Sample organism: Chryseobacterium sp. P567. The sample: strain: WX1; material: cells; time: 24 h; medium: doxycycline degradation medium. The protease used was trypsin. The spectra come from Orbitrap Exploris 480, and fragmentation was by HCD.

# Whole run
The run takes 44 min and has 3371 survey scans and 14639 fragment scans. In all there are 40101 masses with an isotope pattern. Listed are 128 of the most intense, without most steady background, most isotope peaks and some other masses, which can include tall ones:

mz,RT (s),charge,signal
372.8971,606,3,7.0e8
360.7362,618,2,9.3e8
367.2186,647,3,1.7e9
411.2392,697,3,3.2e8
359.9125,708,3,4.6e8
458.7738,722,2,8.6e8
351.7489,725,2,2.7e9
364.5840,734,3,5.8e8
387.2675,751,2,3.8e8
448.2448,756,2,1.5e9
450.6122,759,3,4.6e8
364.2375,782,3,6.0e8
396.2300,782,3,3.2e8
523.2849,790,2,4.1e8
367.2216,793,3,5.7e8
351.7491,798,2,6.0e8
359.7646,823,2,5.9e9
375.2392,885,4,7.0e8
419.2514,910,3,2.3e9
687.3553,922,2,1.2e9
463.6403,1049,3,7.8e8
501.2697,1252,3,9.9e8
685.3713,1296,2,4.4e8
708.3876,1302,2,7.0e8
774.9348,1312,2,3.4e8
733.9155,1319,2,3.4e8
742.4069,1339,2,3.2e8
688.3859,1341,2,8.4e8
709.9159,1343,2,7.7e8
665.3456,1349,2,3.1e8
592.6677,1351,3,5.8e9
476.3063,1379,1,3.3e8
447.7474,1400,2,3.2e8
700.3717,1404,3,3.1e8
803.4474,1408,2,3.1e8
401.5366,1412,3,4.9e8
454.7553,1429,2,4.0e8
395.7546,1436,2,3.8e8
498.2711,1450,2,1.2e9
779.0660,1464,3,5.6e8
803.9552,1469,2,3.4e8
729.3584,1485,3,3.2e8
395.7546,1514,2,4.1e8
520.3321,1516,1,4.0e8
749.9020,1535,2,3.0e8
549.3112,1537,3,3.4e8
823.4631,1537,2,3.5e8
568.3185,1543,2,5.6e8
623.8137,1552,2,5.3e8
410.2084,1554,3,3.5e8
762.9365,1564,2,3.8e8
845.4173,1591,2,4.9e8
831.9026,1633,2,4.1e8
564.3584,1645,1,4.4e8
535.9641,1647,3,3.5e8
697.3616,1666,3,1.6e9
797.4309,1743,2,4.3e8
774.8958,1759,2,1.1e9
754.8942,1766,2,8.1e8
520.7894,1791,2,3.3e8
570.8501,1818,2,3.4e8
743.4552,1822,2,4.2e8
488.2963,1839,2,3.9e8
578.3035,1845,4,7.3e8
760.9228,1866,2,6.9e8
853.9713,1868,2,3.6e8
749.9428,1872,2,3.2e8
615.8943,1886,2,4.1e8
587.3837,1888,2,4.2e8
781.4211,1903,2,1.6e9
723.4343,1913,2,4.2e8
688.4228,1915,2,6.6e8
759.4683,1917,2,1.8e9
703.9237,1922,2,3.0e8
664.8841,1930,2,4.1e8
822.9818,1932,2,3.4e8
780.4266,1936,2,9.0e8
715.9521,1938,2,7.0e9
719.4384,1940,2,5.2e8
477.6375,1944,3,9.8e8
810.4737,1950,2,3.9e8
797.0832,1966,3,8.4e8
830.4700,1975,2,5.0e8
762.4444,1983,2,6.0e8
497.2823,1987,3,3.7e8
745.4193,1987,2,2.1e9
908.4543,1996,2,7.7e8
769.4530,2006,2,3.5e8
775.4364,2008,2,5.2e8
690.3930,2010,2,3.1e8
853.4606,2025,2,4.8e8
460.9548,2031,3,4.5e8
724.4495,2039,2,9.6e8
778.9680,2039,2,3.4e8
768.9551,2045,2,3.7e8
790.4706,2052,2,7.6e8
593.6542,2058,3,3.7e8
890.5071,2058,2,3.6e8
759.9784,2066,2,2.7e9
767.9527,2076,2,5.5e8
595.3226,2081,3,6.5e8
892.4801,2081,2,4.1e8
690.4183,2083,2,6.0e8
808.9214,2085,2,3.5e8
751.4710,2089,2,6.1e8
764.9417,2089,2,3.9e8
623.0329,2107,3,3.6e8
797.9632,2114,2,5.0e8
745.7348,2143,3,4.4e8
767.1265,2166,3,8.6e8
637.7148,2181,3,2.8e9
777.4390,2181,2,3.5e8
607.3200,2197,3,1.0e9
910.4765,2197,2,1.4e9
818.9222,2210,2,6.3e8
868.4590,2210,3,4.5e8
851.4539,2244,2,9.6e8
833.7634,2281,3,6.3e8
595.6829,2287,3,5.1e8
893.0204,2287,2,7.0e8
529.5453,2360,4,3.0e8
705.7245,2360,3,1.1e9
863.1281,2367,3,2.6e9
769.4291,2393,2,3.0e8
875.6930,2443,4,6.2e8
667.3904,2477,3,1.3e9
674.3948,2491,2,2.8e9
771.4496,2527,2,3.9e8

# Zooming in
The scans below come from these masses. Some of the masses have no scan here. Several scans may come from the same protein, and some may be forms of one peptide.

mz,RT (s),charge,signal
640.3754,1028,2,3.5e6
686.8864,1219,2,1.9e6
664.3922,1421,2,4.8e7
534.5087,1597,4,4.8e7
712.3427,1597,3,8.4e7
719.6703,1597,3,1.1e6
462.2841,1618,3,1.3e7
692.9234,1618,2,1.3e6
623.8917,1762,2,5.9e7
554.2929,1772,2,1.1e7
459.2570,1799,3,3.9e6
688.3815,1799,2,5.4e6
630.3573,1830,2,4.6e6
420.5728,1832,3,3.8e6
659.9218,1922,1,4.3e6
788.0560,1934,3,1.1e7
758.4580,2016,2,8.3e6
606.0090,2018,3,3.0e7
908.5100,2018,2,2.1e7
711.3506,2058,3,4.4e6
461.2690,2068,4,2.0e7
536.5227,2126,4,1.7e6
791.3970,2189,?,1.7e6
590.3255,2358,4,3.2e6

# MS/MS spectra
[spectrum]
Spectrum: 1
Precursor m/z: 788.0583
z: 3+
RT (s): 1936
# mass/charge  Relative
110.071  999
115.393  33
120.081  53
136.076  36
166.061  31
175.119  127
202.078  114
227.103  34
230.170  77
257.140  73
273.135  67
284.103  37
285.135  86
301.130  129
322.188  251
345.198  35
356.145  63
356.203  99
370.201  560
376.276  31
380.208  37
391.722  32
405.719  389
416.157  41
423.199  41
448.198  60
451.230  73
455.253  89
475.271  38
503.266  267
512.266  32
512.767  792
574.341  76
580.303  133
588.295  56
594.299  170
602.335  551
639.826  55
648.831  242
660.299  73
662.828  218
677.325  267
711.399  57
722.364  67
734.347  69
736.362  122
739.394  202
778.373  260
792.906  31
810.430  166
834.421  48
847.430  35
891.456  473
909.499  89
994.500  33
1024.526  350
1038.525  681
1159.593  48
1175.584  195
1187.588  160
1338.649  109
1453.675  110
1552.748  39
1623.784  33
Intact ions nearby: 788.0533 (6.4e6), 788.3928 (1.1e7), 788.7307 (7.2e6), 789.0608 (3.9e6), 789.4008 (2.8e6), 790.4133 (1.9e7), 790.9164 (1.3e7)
Interpreted peaks: imm. H = 110.071, b8^2 = 512.767, y8 = 1038.525, b5^2 = 370.201, b4 = 602.335, y7 = 891.456, b6^2 = 405.719, b8 = 1024.526, b3 = 503.266, y5 = 677.325, y6 = 778.373, y2 = 322.188, b10^2 = 662.828, b5 = 739.394, y9 = 1175.584, b9^2 = 594.299, b6 = 810.430, b9 = 1187.588, int YH = 301.130, y1 = 175.119, b11^2 = 736.362, y11 = 1453.675, y10 = 1338.649, b7 = 909.499, b7^2 = 455.253, int HF = 285.135, whole tag = 230.170, a4 = 574.341, y3 = 451.230, y5-NH3 = 660.299, int HF-CO = 257.140, int YH-CO = 273.135, int PEE = 356.145, int YHF = 448.198, a5 = 711.399, y9^2 = 588.295, imm. F = 120.081, b13-H2O^2 = 834.421, a9 = 1159.593, int HAVD = 423.199, int DYH = 416.157, y12 = 1552.748, a3 = 475.271, imm. Y = 136.076, int PE = 227.103, y13 = 1623.784, b12^2 = 792.906
Top hit: (+229.16)-GSEVHAVDYHFLTPEEFR
Assignment confidence: 99%

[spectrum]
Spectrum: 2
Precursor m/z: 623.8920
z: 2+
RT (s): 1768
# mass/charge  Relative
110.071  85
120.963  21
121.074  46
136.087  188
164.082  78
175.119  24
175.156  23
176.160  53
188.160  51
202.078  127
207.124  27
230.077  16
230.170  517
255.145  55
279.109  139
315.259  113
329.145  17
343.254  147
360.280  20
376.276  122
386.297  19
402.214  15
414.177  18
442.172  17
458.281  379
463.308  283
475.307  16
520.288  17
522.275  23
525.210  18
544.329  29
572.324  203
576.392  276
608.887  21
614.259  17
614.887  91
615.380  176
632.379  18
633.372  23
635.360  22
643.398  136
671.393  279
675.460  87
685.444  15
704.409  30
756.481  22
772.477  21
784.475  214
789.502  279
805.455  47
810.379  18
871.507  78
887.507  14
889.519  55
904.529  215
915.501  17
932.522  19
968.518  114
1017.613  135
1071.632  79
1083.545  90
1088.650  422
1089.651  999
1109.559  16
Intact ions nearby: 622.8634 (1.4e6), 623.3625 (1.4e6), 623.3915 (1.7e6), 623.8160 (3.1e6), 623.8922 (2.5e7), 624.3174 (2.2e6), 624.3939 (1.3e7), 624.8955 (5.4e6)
Interpreted peaks: whole tag = 230.170, b2 = 458.281, y2 = 463.308, b4 = 671.393, y5 = 789.502, y3 = 576.392, y6 = 904.529, b5 = 784.475, b3 = 572.324, parent-NH3^2 = 615.380, b1 = 343.254, a4 = 643.398, y1 = 376.276, a1 = 315.259, parent-H2O^2 = 614.887, y4 = 675.460, b6 = 871.507, a3 = 544.329, a5 = 756.481, y5-NH3 = 772.477, int N(+0.98)NV = 329.145, int N(+0.98)N = 230.077, y6-NH3 = 887.507
Top hit: (+229.16)-LN(+0.98)NVISK(+229.16)
Assignment confidence: 65%
Close rivals: (+229.16)-LN(+0.98)NVLSK(+229.16) (30%)
These differ only by I and L, which have the same mass.

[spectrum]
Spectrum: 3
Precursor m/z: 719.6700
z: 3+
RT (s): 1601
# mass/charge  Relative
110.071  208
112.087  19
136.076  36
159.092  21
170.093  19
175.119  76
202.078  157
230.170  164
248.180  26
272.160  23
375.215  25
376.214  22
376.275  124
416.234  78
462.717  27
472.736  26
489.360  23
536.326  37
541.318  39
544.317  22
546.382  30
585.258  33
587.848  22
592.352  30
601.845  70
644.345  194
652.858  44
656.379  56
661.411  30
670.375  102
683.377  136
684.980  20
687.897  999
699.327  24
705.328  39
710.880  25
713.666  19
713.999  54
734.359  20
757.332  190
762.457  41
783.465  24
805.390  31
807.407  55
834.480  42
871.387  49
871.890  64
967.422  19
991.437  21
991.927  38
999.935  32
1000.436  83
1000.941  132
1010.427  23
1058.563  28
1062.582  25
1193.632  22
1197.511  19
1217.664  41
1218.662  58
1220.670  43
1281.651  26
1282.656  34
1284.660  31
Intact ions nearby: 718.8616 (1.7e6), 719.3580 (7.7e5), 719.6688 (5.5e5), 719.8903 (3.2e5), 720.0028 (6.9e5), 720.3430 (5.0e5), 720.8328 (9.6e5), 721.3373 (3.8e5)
Interpreted peaks: imm. H = 110.071, b4 = 644.345, y12^2 = 757.332, whole tag = 230.170, b2 = 416.234, y1 = 175.119, y14^2 iso1 = 871.890, b5 = 807.407, parent-NH3^3 = 713.999, y14^2 = 871.387, imm. Y = 136.076, y7 = 805.390, b6^2 = 472.736, y9-NH3 = 1010.427, imm. W = 159.092, y6 = 734.359, parent-H2O^3 = 713.666, imm. R-NH3 = 112.087
Top hit: (+229.16)-ADIDYHWAEAHTTYGR, carrying a sodium ion in place of a proton (+21.982 Da) at an undetermined site
Assignment confidence: 40%

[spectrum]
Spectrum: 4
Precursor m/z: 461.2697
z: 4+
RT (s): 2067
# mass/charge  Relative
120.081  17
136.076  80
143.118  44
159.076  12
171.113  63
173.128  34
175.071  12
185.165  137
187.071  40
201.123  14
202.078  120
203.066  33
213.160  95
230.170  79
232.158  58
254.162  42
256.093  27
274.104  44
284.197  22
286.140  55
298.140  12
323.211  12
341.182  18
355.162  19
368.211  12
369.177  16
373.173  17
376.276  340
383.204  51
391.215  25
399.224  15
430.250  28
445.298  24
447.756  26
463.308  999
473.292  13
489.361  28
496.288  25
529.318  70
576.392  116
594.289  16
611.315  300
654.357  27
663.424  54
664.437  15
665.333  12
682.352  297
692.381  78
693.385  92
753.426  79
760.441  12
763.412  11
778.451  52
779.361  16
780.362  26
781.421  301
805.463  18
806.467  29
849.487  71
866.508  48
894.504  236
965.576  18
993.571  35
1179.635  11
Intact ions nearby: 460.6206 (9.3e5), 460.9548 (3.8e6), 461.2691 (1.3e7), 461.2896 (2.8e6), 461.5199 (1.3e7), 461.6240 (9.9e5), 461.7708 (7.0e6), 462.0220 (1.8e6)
Interpreted peaks: y2 = 463.308, y1 = 376.276, b7 = 781.421, b5 = 611.315, b6 = 682.352, b8 = 894.504, int VL-CO = 185.165, y3 = 576.392, int VL = 213.160, a7 = 753.426, whole tag = 230.170, y6 = 849.487, int AV = 171.113, y2^2 = 232.158, int DAV = 286.140, y4 = 663.424, y5 = 778.451, b3 = 383.204, a8 = 866.508, int AV-CO = 143.118, int ADS = 274.104, b2 = 254.162, int DA = 187.071, b9 = 993.571, int SI-CO = 173.128, int DS = 203.066, int ADS-H2O = 256.093, a6 = 654.357, b8^2 = 447.756, b7^2 = 391.215, b4 = 496.288, y2-H2O = 445.298, int AVL = 284.197, a9 = 965.576, int VADS = 373.173, b5-NH3 = 594.289, int LDAV = 399.224, int SI = 201.123, int DA-CO = 159.076, y5-H2O = 760.441, int DS-CO = 175.071, y4-H2O^2 = 323.211, b7-H2O = 763.412, b11 = 1179.635
Top hit: RPELDAVLVADSISK(+229.16)
Assignment confidence: 99%

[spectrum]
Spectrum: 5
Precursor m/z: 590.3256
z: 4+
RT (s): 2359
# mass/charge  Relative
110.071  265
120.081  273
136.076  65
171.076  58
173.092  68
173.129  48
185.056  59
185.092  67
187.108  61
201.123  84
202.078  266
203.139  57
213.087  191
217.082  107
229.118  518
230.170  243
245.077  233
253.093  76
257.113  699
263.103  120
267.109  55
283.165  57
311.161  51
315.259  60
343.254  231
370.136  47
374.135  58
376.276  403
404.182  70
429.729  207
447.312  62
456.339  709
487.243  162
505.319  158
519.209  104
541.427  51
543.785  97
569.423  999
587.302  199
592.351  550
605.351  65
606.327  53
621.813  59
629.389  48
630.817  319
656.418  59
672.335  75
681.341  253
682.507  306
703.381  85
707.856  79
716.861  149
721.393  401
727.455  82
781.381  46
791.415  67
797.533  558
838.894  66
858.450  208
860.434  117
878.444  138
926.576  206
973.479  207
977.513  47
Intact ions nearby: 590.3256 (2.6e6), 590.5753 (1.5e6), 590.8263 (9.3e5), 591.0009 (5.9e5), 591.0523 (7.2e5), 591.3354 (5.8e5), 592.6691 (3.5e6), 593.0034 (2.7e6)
Interpreted peaks: b3 = 569.423, b2 = 456.339, b5 = 797.533, y3 = 592.351, int LD = 229.118, y1 = 376.276, y4 = 721.393, y9^2 = 630.817, b4 = 682.507, imm. H = 110.071, y10^2 = 681.341, whole tag = 230.170, int DE = 245.077, b1 = 343.254, y5 = 858.450, y5^2 = 429.729, y6 = 973.479, b6 = 926.576, y8^2 = 587.302, y6^2 = 487.243, y2 = 505.319, y11^2 = 716.861, int ES = 217.082, y7^2 = 543.785, y4-H2O = 703.381, int SI = 201.123, y11-H2O^2 = 707.856, int DH = 253.093, y10-H2O^2 = 672.335, int AT = 173.092, y13^2 = 838.894, a1 = 315.259, y9-H2O^2 = 621.813, int HE = 267.109, a3 = 541.427, int SI-CO = 173.129, y12^2 = 781.381
Top hit: (+229.16)-ILILDEATSSIDHESEK(+229.16)
Assignment confidence: 99%

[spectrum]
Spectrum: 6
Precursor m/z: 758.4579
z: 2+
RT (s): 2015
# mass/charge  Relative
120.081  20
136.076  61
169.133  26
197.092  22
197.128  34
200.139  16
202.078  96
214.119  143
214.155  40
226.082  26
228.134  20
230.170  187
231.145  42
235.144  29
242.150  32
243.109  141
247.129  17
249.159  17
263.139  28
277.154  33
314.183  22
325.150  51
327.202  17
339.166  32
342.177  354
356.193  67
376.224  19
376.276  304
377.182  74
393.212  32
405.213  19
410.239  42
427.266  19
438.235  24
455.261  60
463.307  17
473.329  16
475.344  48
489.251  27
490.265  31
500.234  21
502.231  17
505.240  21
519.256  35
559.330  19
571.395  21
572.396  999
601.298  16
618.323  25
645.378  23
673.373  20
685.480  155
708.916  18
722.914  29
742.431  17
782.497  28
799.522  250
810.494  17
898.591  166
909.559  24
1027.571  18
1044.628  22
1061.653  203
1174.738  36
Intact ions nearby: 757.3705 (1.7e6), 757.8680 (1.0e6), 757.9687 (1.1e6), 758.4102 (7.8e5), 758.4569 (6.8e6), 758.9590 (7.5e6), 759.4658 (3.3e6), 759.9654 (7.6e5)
Interpreted peaks: y3 = 572.396, b3 = 342.177, y1 = 376.276, y5 = 799.522, y7 = 1061.653, whole tag = 230.170, y6 = 898.591, y4 = 685.480, b2 = 214.119, int NQ = 243.109, int YVN = 377.182, int NQI = 356.193, imm. Y = 136.076, b4 = 455.261, b3-NH3 = 325.150, y2 = 475.344, int QI-CO = 214.155, y8 = 1174.738, int NQIY = 519.256, int PV = 197.128, int IY = 277.154, int QI = 242.150, int IYVN = 490.265, int YV-CO = 235.144, int YV = 263.139, y5-NH3 = 782.497, int PV-CO = 169.133, b5 = 618.323, b4-NH3 = 438.235, y7-NH3 = 1044.628, b2-NH3 = 197.092, a3 = 314.183, int NL = 228.134, int IYV = 376.224, a4 = 427.266, int QIY = 405.213, y10^2 = 708.916, int IY-CO = 249.159, int VNL = 327.202, b5-NH3 = 601.298, int NL-CO = 200.139
Top hit: VNQIYVNLPVK(+229.16)
Assignment confidence: 99%

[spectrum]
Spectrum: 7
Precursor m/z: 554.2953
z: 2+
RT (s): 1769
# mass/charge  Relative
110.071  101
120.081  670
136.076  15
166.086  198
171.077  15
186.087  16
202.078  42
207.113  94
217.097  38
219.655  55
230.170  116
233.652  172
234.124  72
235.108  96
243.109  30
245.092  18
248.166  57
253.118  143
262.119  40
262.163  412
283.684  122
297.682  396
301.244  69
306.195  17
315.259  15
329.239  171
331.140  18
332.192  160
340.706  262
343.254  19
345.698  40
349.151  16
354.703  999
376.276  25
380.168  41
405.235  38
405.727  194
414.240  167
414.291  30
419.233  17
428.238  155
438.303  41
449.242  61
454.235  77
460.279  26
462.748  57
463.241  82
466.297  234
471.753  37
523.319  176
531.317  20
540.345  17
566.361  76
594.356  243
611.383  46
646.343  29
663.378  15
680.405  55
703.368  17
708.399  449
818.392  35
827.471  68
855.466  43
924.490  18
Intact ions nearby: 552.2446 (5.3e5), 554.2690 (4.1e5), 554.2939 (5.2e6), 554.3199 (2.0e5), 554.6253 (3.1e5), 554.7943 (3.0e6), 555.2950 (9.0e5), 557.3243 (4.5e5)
Interpreted peaks: b5^2 = 354.703, imm. F = 120.081, b5 = 708.399, b4^2 = 297.682, b4 = 594.356, b2 = 466.297, y1 = 166.086, b3 = 523.319, b1 = 329.239, b6^2 = 428.238, y2 = 253.118, whole tag = 230.170, imm. H = 110.071, y2-H2O = 235.108, b7-NH3^2 = 463.241, a4 = 566.361, int NF-CO = 234.124, a1 = 301.244, a6 = 827.471, b7-H2O^2 = 462.748, a5 = 680.405, b6 = 855.466, a2 = 438.303, int HGAN = 380.168, b5-H2O^2 = 345.698, int NF = 262.119, b7^2 = 471.753, int GAN = 243.109, b7-H2O = 924.490, int NFS-H2O = 331.140, b6-H2O^2 = 419.233, int AN = 186.087, int NFS = 349.151
Top hit: (+229.16)-VHGANFSF
Assignment confidence: 99%

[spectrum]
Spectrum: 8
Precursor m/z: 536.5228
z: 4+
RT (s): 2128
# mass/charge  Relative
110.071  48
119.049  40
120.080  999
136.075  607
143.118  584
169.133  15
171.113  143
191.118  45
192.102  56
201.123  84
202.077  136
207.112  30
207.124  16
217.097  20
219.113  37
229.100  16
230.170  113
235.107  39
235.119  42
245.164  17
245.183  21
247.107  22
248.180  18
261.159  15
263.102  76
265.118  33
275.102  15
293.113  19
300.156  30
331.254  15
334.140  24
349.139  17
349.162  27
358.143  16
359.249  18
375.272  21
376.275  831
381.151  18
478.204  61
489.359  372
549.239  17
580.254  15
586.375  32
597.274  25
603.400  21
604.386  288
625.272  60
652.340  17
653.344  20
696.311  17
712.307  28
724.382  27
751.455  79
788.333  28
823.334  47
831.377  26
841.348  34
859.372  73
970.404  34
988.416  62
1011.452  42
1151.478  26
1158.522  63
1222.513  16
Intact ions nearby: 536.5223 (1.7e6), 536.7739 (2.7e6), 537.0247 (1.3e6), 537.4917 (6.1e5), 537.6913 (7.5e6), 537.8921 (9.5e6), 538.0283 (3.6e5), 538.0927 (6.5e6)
Interpreted peaks: imm. F = 120.080, y1 = 376.275, imm. Y = 136.075, a2 = 143.118, y2 = 489.359, y3 = 604.386, b2 = 171.113, whole tag = 230.170, y4 = 751.455, int FD = 263.102, b10 = 1158.522, int PHNE = 478.204, int PHNEF = 625.272, imm. H = 110.071, int AF-CO = 191.118, b9 = 1011.452, int PH = 235.119, int YA = 235.107, int AF = 219.113, int EY-CO = 265.118, y3-H2O = 586.375, b3 = 300.156, int YA-CO = 207.112, int PHNEFY = 788.333, int PHN = 349.162, int AFD = 334.140, y2^2 = 245.183, int EY = 293.113, y1-NH3 = 359.249, int HNE = 381.151, int PH-CO = 207.124, int EY-H2O = 275.102
Top hit: GIEYAPHNEFYAFDIK(+229.16)
Assignment confidence: 99%

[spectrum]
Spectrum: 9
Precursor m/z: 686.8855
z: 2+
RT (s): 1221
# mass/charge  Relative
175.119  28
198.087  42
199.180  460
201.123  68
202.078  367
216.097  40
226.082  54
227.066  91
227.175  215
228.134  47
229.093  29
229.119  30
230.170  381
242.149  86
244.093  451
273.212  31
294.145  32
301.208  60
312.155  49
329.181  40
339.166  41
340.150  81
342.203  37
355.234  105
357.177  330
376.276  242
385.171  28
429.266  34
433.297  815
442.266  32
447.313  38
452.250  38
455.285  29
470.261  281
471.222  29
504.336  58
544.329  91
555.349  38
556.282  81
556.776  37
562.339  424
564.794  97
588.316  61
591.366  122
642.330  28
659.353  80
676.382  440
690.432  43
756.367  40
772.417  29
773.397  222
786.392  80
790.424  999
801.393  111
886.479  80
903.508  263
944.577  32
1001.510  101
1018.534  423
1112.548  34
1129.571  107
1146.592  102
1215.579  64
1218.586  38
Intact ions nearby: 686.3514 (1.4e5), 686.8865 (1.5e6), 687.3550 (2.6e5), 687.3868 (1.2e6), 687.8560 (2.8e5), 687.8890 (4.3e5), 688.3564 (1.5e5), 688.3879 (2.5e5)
Interpreted peaks: y5 = 790.424, y2 = 433.297, a2 = 199.180, int QD = 244.093, y4 = 676.382, y3 = 562.339, y7 = 1018.534, whole tag = 230.170, int LQD = 357.177, b4 = 470.261, y6 = 903.508, y1 = 376.276, y5-NH3 = 773.397, b2 = 227.175, y8-NH3 = 1129.571, b3 = 355.234, y8 = 1146.592, y7-NH3 = 1001.510, y8-H2O^2 = 564.794, y3-H2O = 544.329, int LQ = 242.149, y4-NH3 = 659.353, y6-NH3 = 886.479, int DI-CO = 201.123, int IN = 228.134, int QD-CO = 216.097, a4 = 442.266, int DI = 229.119, y5-H2O = 772.417, int NN = 229.093, int QDIN = 471.222
Top hit: LLQDINNEGK(+229.16)
Assignment confidence: 99%

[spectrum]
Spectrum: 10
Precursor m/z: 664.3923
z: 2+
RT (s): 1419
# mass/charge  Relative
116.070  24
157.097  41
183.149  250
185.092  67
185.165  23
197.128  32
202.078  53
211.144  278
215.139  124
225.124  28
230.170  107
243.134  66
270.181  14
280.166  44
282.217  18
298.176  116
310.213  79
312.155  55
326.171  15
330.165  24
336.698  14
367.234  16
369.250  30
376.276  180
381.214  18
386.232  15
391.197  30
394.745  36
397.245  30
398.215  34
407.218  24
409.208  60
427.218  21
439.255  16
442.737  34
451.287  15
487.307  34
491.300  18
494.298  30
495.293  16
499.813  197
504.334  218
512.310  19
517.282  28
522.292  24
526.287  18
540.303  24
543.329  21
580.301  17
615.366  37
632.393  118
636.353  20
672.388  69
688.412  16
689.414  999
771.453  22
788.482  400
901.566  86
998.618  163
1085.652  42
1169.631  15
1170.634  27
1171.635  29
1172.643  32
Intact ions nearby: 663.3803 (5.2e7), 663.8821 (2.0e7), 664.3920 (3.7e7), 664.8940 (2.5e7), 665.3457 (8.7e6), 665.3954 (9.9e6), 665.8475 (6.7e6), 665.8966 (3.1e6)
Interpreted peaks: y4 = 689.414, y5 = 788.482, int PL = 211.144, int PL-CO = 183.149, y2 = 504.334, y7^2 = 499.813, y1 = 376.276, y7 = 998.618, a2 = 215.139, y3 = 632.393, int LSP = 298.176, whole tag = 230.170, y6 = 901.566, int PLV = 310.213, y4-NH3 = 672.388, int SP = 185.092, b2 = 243.134, b4-H2O = 409.208, b3-H2O = 312.155, int LSP-H2O = 280.166, y8 = 1085.652, int VG = 157.097, y3-NH3 = 615.366, y5^2 = 394.745, y2-NH3 = 487.307, int SPLV = 397.245, b2-H2O = 225.124, b5-H2O = 522.292, b5 = 540.303, b3 = 330.165, y5-NH3 = 771.453, b4 = 427.218, y8^2 = 543.329, a5 = 512.310, y7-NH3^2 = 491.300, int PLVG = 367.234, int PLVGQ = 495.293, y6^2 = 451.287, y5-NH3^2 = 386.232, int LVG = 270.181
Top hit: ELSPLVGQQK(+229.16)
Assignment confidence: 99%

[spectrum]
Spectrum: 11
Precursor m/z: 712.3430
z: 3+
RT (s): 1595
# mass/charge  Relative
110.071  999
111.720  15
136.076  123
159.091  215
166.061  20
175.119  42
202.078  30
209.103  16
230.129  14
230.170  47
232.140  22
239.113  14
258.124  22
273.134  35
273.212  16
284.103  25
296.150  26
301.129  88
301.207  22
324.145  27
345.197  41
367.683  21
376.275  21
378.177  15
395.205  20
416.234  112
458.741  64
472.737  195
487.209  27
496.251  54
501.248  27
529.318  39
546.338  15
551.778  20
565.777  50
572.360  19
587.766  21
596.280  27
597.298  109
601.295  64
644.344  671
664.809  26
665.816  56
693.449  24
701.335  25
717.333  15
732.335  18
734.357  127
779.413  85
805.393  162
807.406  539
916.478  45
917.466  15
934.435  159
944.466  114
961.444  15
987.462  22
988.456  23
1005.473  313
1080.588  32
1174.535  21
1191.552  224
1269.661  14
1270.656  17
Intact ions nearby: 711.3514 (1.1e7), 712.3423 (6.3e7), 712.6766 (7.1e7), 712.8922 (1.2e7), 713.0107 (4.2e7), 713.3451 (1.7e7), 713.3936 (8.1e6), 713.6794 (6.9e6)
Interpreted peaks: imm. H = 110.071, b4 = 644.344, b5 = 807.406, y9 = 1005.473, y10 = 1191.552, imm. W = 159.091, b6^2 = 472.737, y7 = 805.393, y8 = 934.435, y6 = 734.357, imm. Y = 136.076, b6 = 944.466, b2 = 416.234, y5 = 597.298, int YH = 301.129, a5 = 779.413, b8^2 = 601.295, b9^2 = 665.816, y4 = 496.251, b7^2 = 565.777, whole tag = 230.170, a6 = 916.478, y1 = 175.119, b3 = 529.318, int YH-CO = 273.134, int HW = 324.145, y10^2 = 596.280, int YHW = 487.209, y11^2 = 664.809, int HW-CO = 296.150, b10^2 = 701.335, y9-NH3 = 988.456, y9-H2O = 987.462, b1 = 301.207, int WA = 258.124, y2 = 232.140, y10-NH3 = 1174.535, y10-NH3^2 = 587.766, y6^2 = 367.683, y3 = 395.205, int AH = 209.103, a1 = 273.212, y3-NH3 = 378.177, y6-NH3 = 717.333, int HT = 239.113, int WA-CO = 230.129
Top hit: (+229.16)-ADIDYHWAEAHTTYGR
Assignment confidence: 99%

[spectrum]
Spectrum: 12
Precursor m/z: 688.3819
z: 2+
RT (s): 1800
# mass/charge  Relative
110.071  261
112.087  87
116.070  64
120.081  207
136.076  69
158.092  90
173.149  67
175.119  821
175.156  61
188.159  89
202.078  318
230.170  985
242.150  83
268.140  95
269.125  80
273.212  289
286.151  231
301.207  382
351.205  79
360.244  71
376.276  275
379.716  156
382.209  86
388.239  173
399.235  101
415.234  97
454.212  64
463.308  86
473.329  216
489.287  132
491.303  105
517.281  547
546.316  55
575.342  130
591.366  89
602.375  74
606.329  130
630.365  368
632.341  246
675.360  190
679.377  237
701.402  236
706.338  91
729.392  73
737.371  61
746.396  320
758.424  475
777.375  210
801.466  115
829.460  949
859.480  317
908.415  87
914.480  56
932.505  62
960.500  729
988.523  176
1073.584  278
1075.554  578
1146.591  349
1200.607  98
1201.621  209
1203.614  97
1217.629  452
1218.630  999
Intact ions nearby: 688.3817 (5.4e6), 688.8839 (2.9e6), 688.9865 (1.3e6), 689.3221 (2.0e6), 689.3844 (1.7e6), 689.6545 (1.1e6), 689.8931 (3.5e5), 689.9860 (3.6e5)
Interpreted peaks: whole tag = 230.170, b7 = 829.460, y1 = 175.119, b8 = 960.500, y10 = 1075.554, b3 = 517.281, b6 = 758.424, b1 = 301.207, b4 = 630.365, y7 = 746.396, y8 = 859.480, a1 = 273.212, b9 = 1073.584, parent-H2O^2 = 679.377, b5 = 701.402, y2-NH3 = 286.151, y6 = 675.360, y9 = 988.523, b2 = 388.239, a3 = 489.287, a7 = 801.466, y3-NH3 = 399.235, y1-NH3 = 158.092, imm. R-NH3 = 112.087, int LQ = 242.150, a2 = 360.244, a8 = 932.505
Top hit: (+229.16)-ASEIAGAMLQR
Assignment confidence: 99%

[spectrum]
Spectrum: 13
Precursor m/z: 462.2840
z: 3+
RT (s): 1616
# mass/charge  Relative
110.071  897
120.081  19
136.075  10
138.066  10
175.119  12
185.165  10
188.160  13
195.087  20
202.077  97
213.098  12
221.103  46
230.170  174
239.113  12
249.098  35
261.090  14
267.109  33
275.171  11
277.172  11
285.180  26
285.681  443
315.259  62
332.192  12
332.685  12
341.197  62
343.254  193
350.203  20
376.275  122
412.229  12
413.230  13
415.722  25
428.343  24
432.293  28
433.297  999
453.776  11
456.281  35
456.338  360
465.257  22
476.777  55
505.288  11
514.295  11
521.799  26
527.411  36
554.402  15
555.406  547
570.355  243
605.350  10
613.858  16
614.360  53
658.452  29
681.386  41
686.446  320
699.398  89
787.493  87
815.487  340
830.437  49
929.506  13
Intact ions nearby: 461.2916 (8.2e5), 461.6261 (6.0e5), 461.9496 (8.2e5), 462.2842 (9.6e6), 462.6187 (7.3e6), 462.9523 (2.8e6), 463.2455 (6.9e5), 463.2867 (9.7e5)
Interpreted peaks: y2 = 433.297, imm. H = 110.071, b3 = 555.406, y3^2 = 285.681, b2 = 456.338, b5 = 815.487, b4 = 686.446, y3 = 570.355, b1 = 343.254, whole tag = 230.170, y1 = 376.275, y4 = 699.398, a5 = 787.493, y4-H2O^2 = 341.197, a1 = 315.259, b6^2 = 476.777, y5 = 830.437, y4-H2O = 681.386, a3 = 527.411, int EH-H2O = 249.098, parent-H2O^3 = 456.281, int EH = 267.109, a4 = 658.452, y7^2 = 521.799, y5^2 = 415.722, a2 = 428.343, y6^2 = 465.257, y4^2 = 350.203, int HG = 195.087, int ME = 261.090, y6 = 929.506, int EH-CO = 239.113, b7^2 = 505.288
Top hit: (+229.16)-IIVMEHGK(+229.16)
Assignment confidence: 99%

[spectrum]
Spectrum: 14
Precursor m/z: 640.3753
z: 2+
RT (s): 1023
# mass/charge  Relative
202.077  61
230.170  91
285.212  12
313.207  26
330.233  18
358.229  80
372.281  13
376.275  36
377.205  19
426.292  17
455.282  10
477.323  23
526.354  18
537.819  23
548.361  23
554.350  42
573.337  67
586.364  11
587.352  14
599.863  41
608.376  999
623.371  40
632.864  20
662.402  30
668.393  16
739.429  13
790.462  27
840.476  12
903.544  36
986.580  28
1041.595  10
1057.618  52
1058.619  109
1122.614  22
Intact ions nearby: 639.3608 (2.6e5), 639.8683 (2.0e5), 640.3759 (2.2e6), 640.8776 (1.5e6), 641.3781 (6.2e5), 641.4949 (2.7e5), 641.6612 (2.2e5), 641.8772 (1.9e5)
Interpreted peaks: parent-CH4SO^2 = 608.376, whole tag = 230.170, b3-CH4SO = 554.350, y6 = 903.544, y1 = 376.275, y4 = 662.402, y5 = 790.462, y2 = 477.323, y3 = 548.361, b1 = 377.205, b2-CH4SO = 426.292, b4-CH4SO = 668.393, b5-CH4SO = 739.429, b6-CH4SO = 840.476
Top hit: (+229.16)-M(+15.99)LQNATK(+229.16)
Assignment confidence: 90%

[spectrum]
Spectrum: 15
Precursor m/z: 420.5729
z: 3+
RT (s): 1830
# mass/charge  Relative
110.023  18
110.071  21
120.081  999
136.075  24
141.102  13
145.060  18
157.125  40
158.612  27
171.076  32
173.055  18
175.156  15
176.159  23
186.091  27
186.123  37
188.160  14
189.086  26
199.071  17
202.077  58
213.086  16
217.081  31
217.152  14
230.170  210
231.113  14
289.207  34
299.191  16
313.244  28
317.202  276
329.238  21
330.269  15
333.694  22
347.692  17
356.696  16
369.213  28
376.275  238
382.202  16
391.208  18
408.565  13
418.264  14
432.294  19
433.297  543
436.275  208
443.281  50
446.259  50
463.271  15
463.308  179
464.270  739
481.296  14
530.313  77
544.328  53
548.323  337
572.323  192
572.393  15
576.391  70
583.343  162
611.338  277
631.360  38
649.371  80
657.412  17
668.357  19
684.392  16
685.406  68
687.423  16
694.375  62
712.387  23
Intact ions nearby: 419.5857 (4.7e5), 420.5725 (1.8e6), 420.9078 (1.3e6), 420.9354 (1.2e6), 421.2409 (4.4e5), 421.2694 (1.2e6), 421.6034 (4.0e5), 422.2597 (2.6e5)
Interpreted peaks: imm. F = 120.081, b2 = 464.270, y2 = 433.297, y3 = 548.323, b3 = 611.338, b1 = 317.202, y1 = 376.275, whole tag = 230.170, a2 = 436.275, a3 = 583.343, y4 = 649.371, y3-H2O = 530.313, b4-H2O = 694.375, b2-H2O = 446.259, y4-H2O = 631.360, a1 = 289.207, int TD = 217.081, int TD-CO = 189.086, b4 = 712.387, int DG-CO = 145.060, int DG = 173.055, int TD-H2O = 199.071, a4 = 684.392, y2^2 = 217.152
Top hit: (+229.16)-SFFTDGK(+229.16)
Assignment confidence: 99%

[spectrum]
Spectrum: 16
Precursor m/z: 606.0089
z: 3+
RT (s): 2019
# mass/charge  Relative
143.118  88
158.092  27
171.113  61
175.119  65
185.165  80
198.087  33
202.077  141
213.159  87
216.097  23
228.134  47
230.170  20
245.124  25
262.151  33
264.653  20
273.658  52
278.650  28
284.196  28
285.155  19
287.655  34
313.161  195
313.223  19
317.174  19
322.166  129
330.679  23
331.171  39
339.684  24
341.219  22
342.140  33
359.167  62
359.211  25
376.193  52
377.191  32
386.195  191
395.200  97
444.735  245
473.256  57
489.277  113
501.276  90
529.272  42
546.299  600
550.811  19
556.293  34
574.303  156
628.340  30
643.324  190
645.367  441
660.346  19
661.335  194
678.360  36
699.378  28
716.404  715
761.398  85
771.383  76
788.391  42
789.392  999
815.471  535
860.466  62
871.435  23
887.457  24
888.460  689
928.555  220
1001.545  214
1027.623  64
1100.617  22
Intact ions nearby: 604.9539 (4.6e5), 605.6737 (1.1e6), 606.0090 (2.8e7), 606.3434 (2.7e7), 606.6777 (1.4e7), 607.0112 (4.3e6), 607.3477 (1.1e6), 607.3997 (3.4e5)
Interpreted peaks: b5 = 789.392, y7 = 716.404, b6 = 888.460, y5 = 546.299, y8 = 815.471, y6 = 645.367, y9 = 928.555, b7 = 1001.545, b4 = 661.335, b4-H2O = 643.324, b3 = 574.303, y4 = 489.277, int VA-CO = 143.118, int VL = 213.159, a5 = 761.398, int VL-CO = 185.165, b5-H2O = 771.383, y1 = 175.119, y10 = 1027.623, y3-NH3 = 359.167, a6 = 860.466, int VA = 171.113, b2 = 473.256, y3 = 376.193, int QV = 228.134, y5-NH3 = 529.272, b3-H2O = 556.293, int NT-H2O = 198.087, y2 = 262.151, y6-NH3 = 628.340, y7-NH3 = 699.378, int LVA = 284.196, y1-NH3 = 158.092, b1 = 359.211, y2-NH3 = 245.124, int NT = 216.097, b6-NH3 = 871.435, int QVL = 341.219, b8 = 1100.617, whole tag = 230.170, int GLN = 285.155
Top hit: (+229.16)-ENTSQVLVAVGLNSR
Assignment confidence: 99%

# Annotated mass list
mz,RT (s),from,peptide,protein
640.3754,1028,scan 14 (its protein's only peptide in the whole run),(+229.16)-M(+15.99)LQNATK(+229.16),Type VI secretion system baseplate subunit TssF (A0A411DIB3) (rests on one peptide)
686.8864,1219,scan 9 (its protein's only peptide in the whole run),LLQDINNEGK(+229.16),ATP-binding cassette domain-containing protein (A0A411DJR6) (rests on one peptide)
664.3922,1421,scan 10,ELSPLVGQQK(+229.16),rpsC
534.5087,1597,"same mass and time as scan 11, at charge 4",(+229.16)-ADIDYHWAEAHTTYGR,rpsC
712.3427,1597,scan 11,(+229.16)-ADIDYHWAEAHTTYGR,rpsC
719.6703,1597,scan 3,(+229.16)-ADIDYHWAEAHTTYGR + a sodium ion in place of a proton (+21.982 Da) (site open) (only a guess),"rpsC, if the peptide is right"
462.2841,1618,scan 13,(+229.16)-IIVMEHGK(+229.16),ABC transporter ATP-binding protein (A0A411DHP8)
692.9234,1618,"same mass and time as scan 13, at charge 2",(+229.16)-IIVMEHGK(+229.16),ABC transporter ATP-binding protein (A0A411DHP8)
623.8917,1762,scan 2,(+229.16)-LN(+0.98)NVISK(+229.16) (I or L uncertain),RNA ligase (ATP) (A0A411DPP0)
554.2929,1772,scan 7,(+229.16)-VHGANFSF,RNA ligase (ATP) (A0A411DPP0)
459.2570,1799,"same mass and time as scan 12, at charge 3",(+229.16)-ASEIAGAMLQR,SPFH domain-containing protein (A0A5R9PM51)
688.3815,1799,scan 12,(+229.16)-ASEIAGAMLQR,SPFH domain-containing protein (A0A5R9PM51)
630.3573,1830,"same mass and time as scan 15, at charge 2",(+229.16)-SFFTDGK(+229.16),RNA ligase (ATP) (A0A411DPP0)
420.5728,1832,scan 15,(+229.16)-SFFTDGK(+229.16),RNA ligase (ATP) (A0A411DPP0)
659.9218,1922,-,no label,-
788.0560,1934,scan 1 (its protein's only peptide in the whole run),(+229.16)-GSEVHAVDYHFLTPEEFR,gmk (rests on one peptide)
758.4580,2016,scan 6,VNQIYVNLPVK(+229.16),Glyoxalase/bleomycin resistance/extradiol dioxygenase family protein (A0A411DM59)
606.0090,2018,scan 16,(+229.16)-ENTSQVLVAVGLNSR,Glyoxalase/bleomycin resistance/extradiol dioxygenase family protein (A0A411DM59)
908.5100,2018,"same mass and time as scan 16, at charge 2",(+229.16)-ENTSQVLVAVGLNSR,Glyoxalase/bleomycin resistance/extradiol dioxygenase family protein (A0A411DM59)
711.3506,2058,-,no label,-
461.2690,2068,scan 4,RPELDAVLVADSISK(+229.16),rpsC
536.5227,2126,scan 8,GIEYAPHNEFYAFDIK(+229.16),a variant or close relative of RNA ligase (ATP) (A0A411DPP0)
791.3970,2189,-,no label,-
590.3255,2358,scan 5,(+229.16)-ILILDEATSSIDHESEK(+229.16),ABC transporter ATP-binding protein (A0A411DHP8)

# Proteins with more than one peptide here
- Scans 2, 7, 8 and 15: 4 peptides of RNA ligase (ATP) (EU348_14590, A0A411DPP0, Chryseobacterium indologenes) or of its close relatives.
- Scans 4, 10 and 11: 3 peptides of Small ribosomal subunit protein uS3 (rpsC, A0A1Z3W7F5, Chryseobacterium indologenes). These scans cover residues 107-121, 179-194 and 211-220 of its 249 residues. Scan 3 may belong here too.
- Scans 5 and 13: 2 peptides of ABC transporter ATP-binding protein (EU348_01355, A0A411DHP8, Chryseobacterium indologenes). These scans cover residues 494-510 and 541-548 of its 585 residues.
- Scans 6 and 16: 2 peptides of Glyoxalase/bleomycin resistance/extradiol dioxygenase family protein (EU348_09745, A0A411DM59, Chryseobacterium indologenes). These scans cover residues 3-13 and 68-82 of its 135 residues.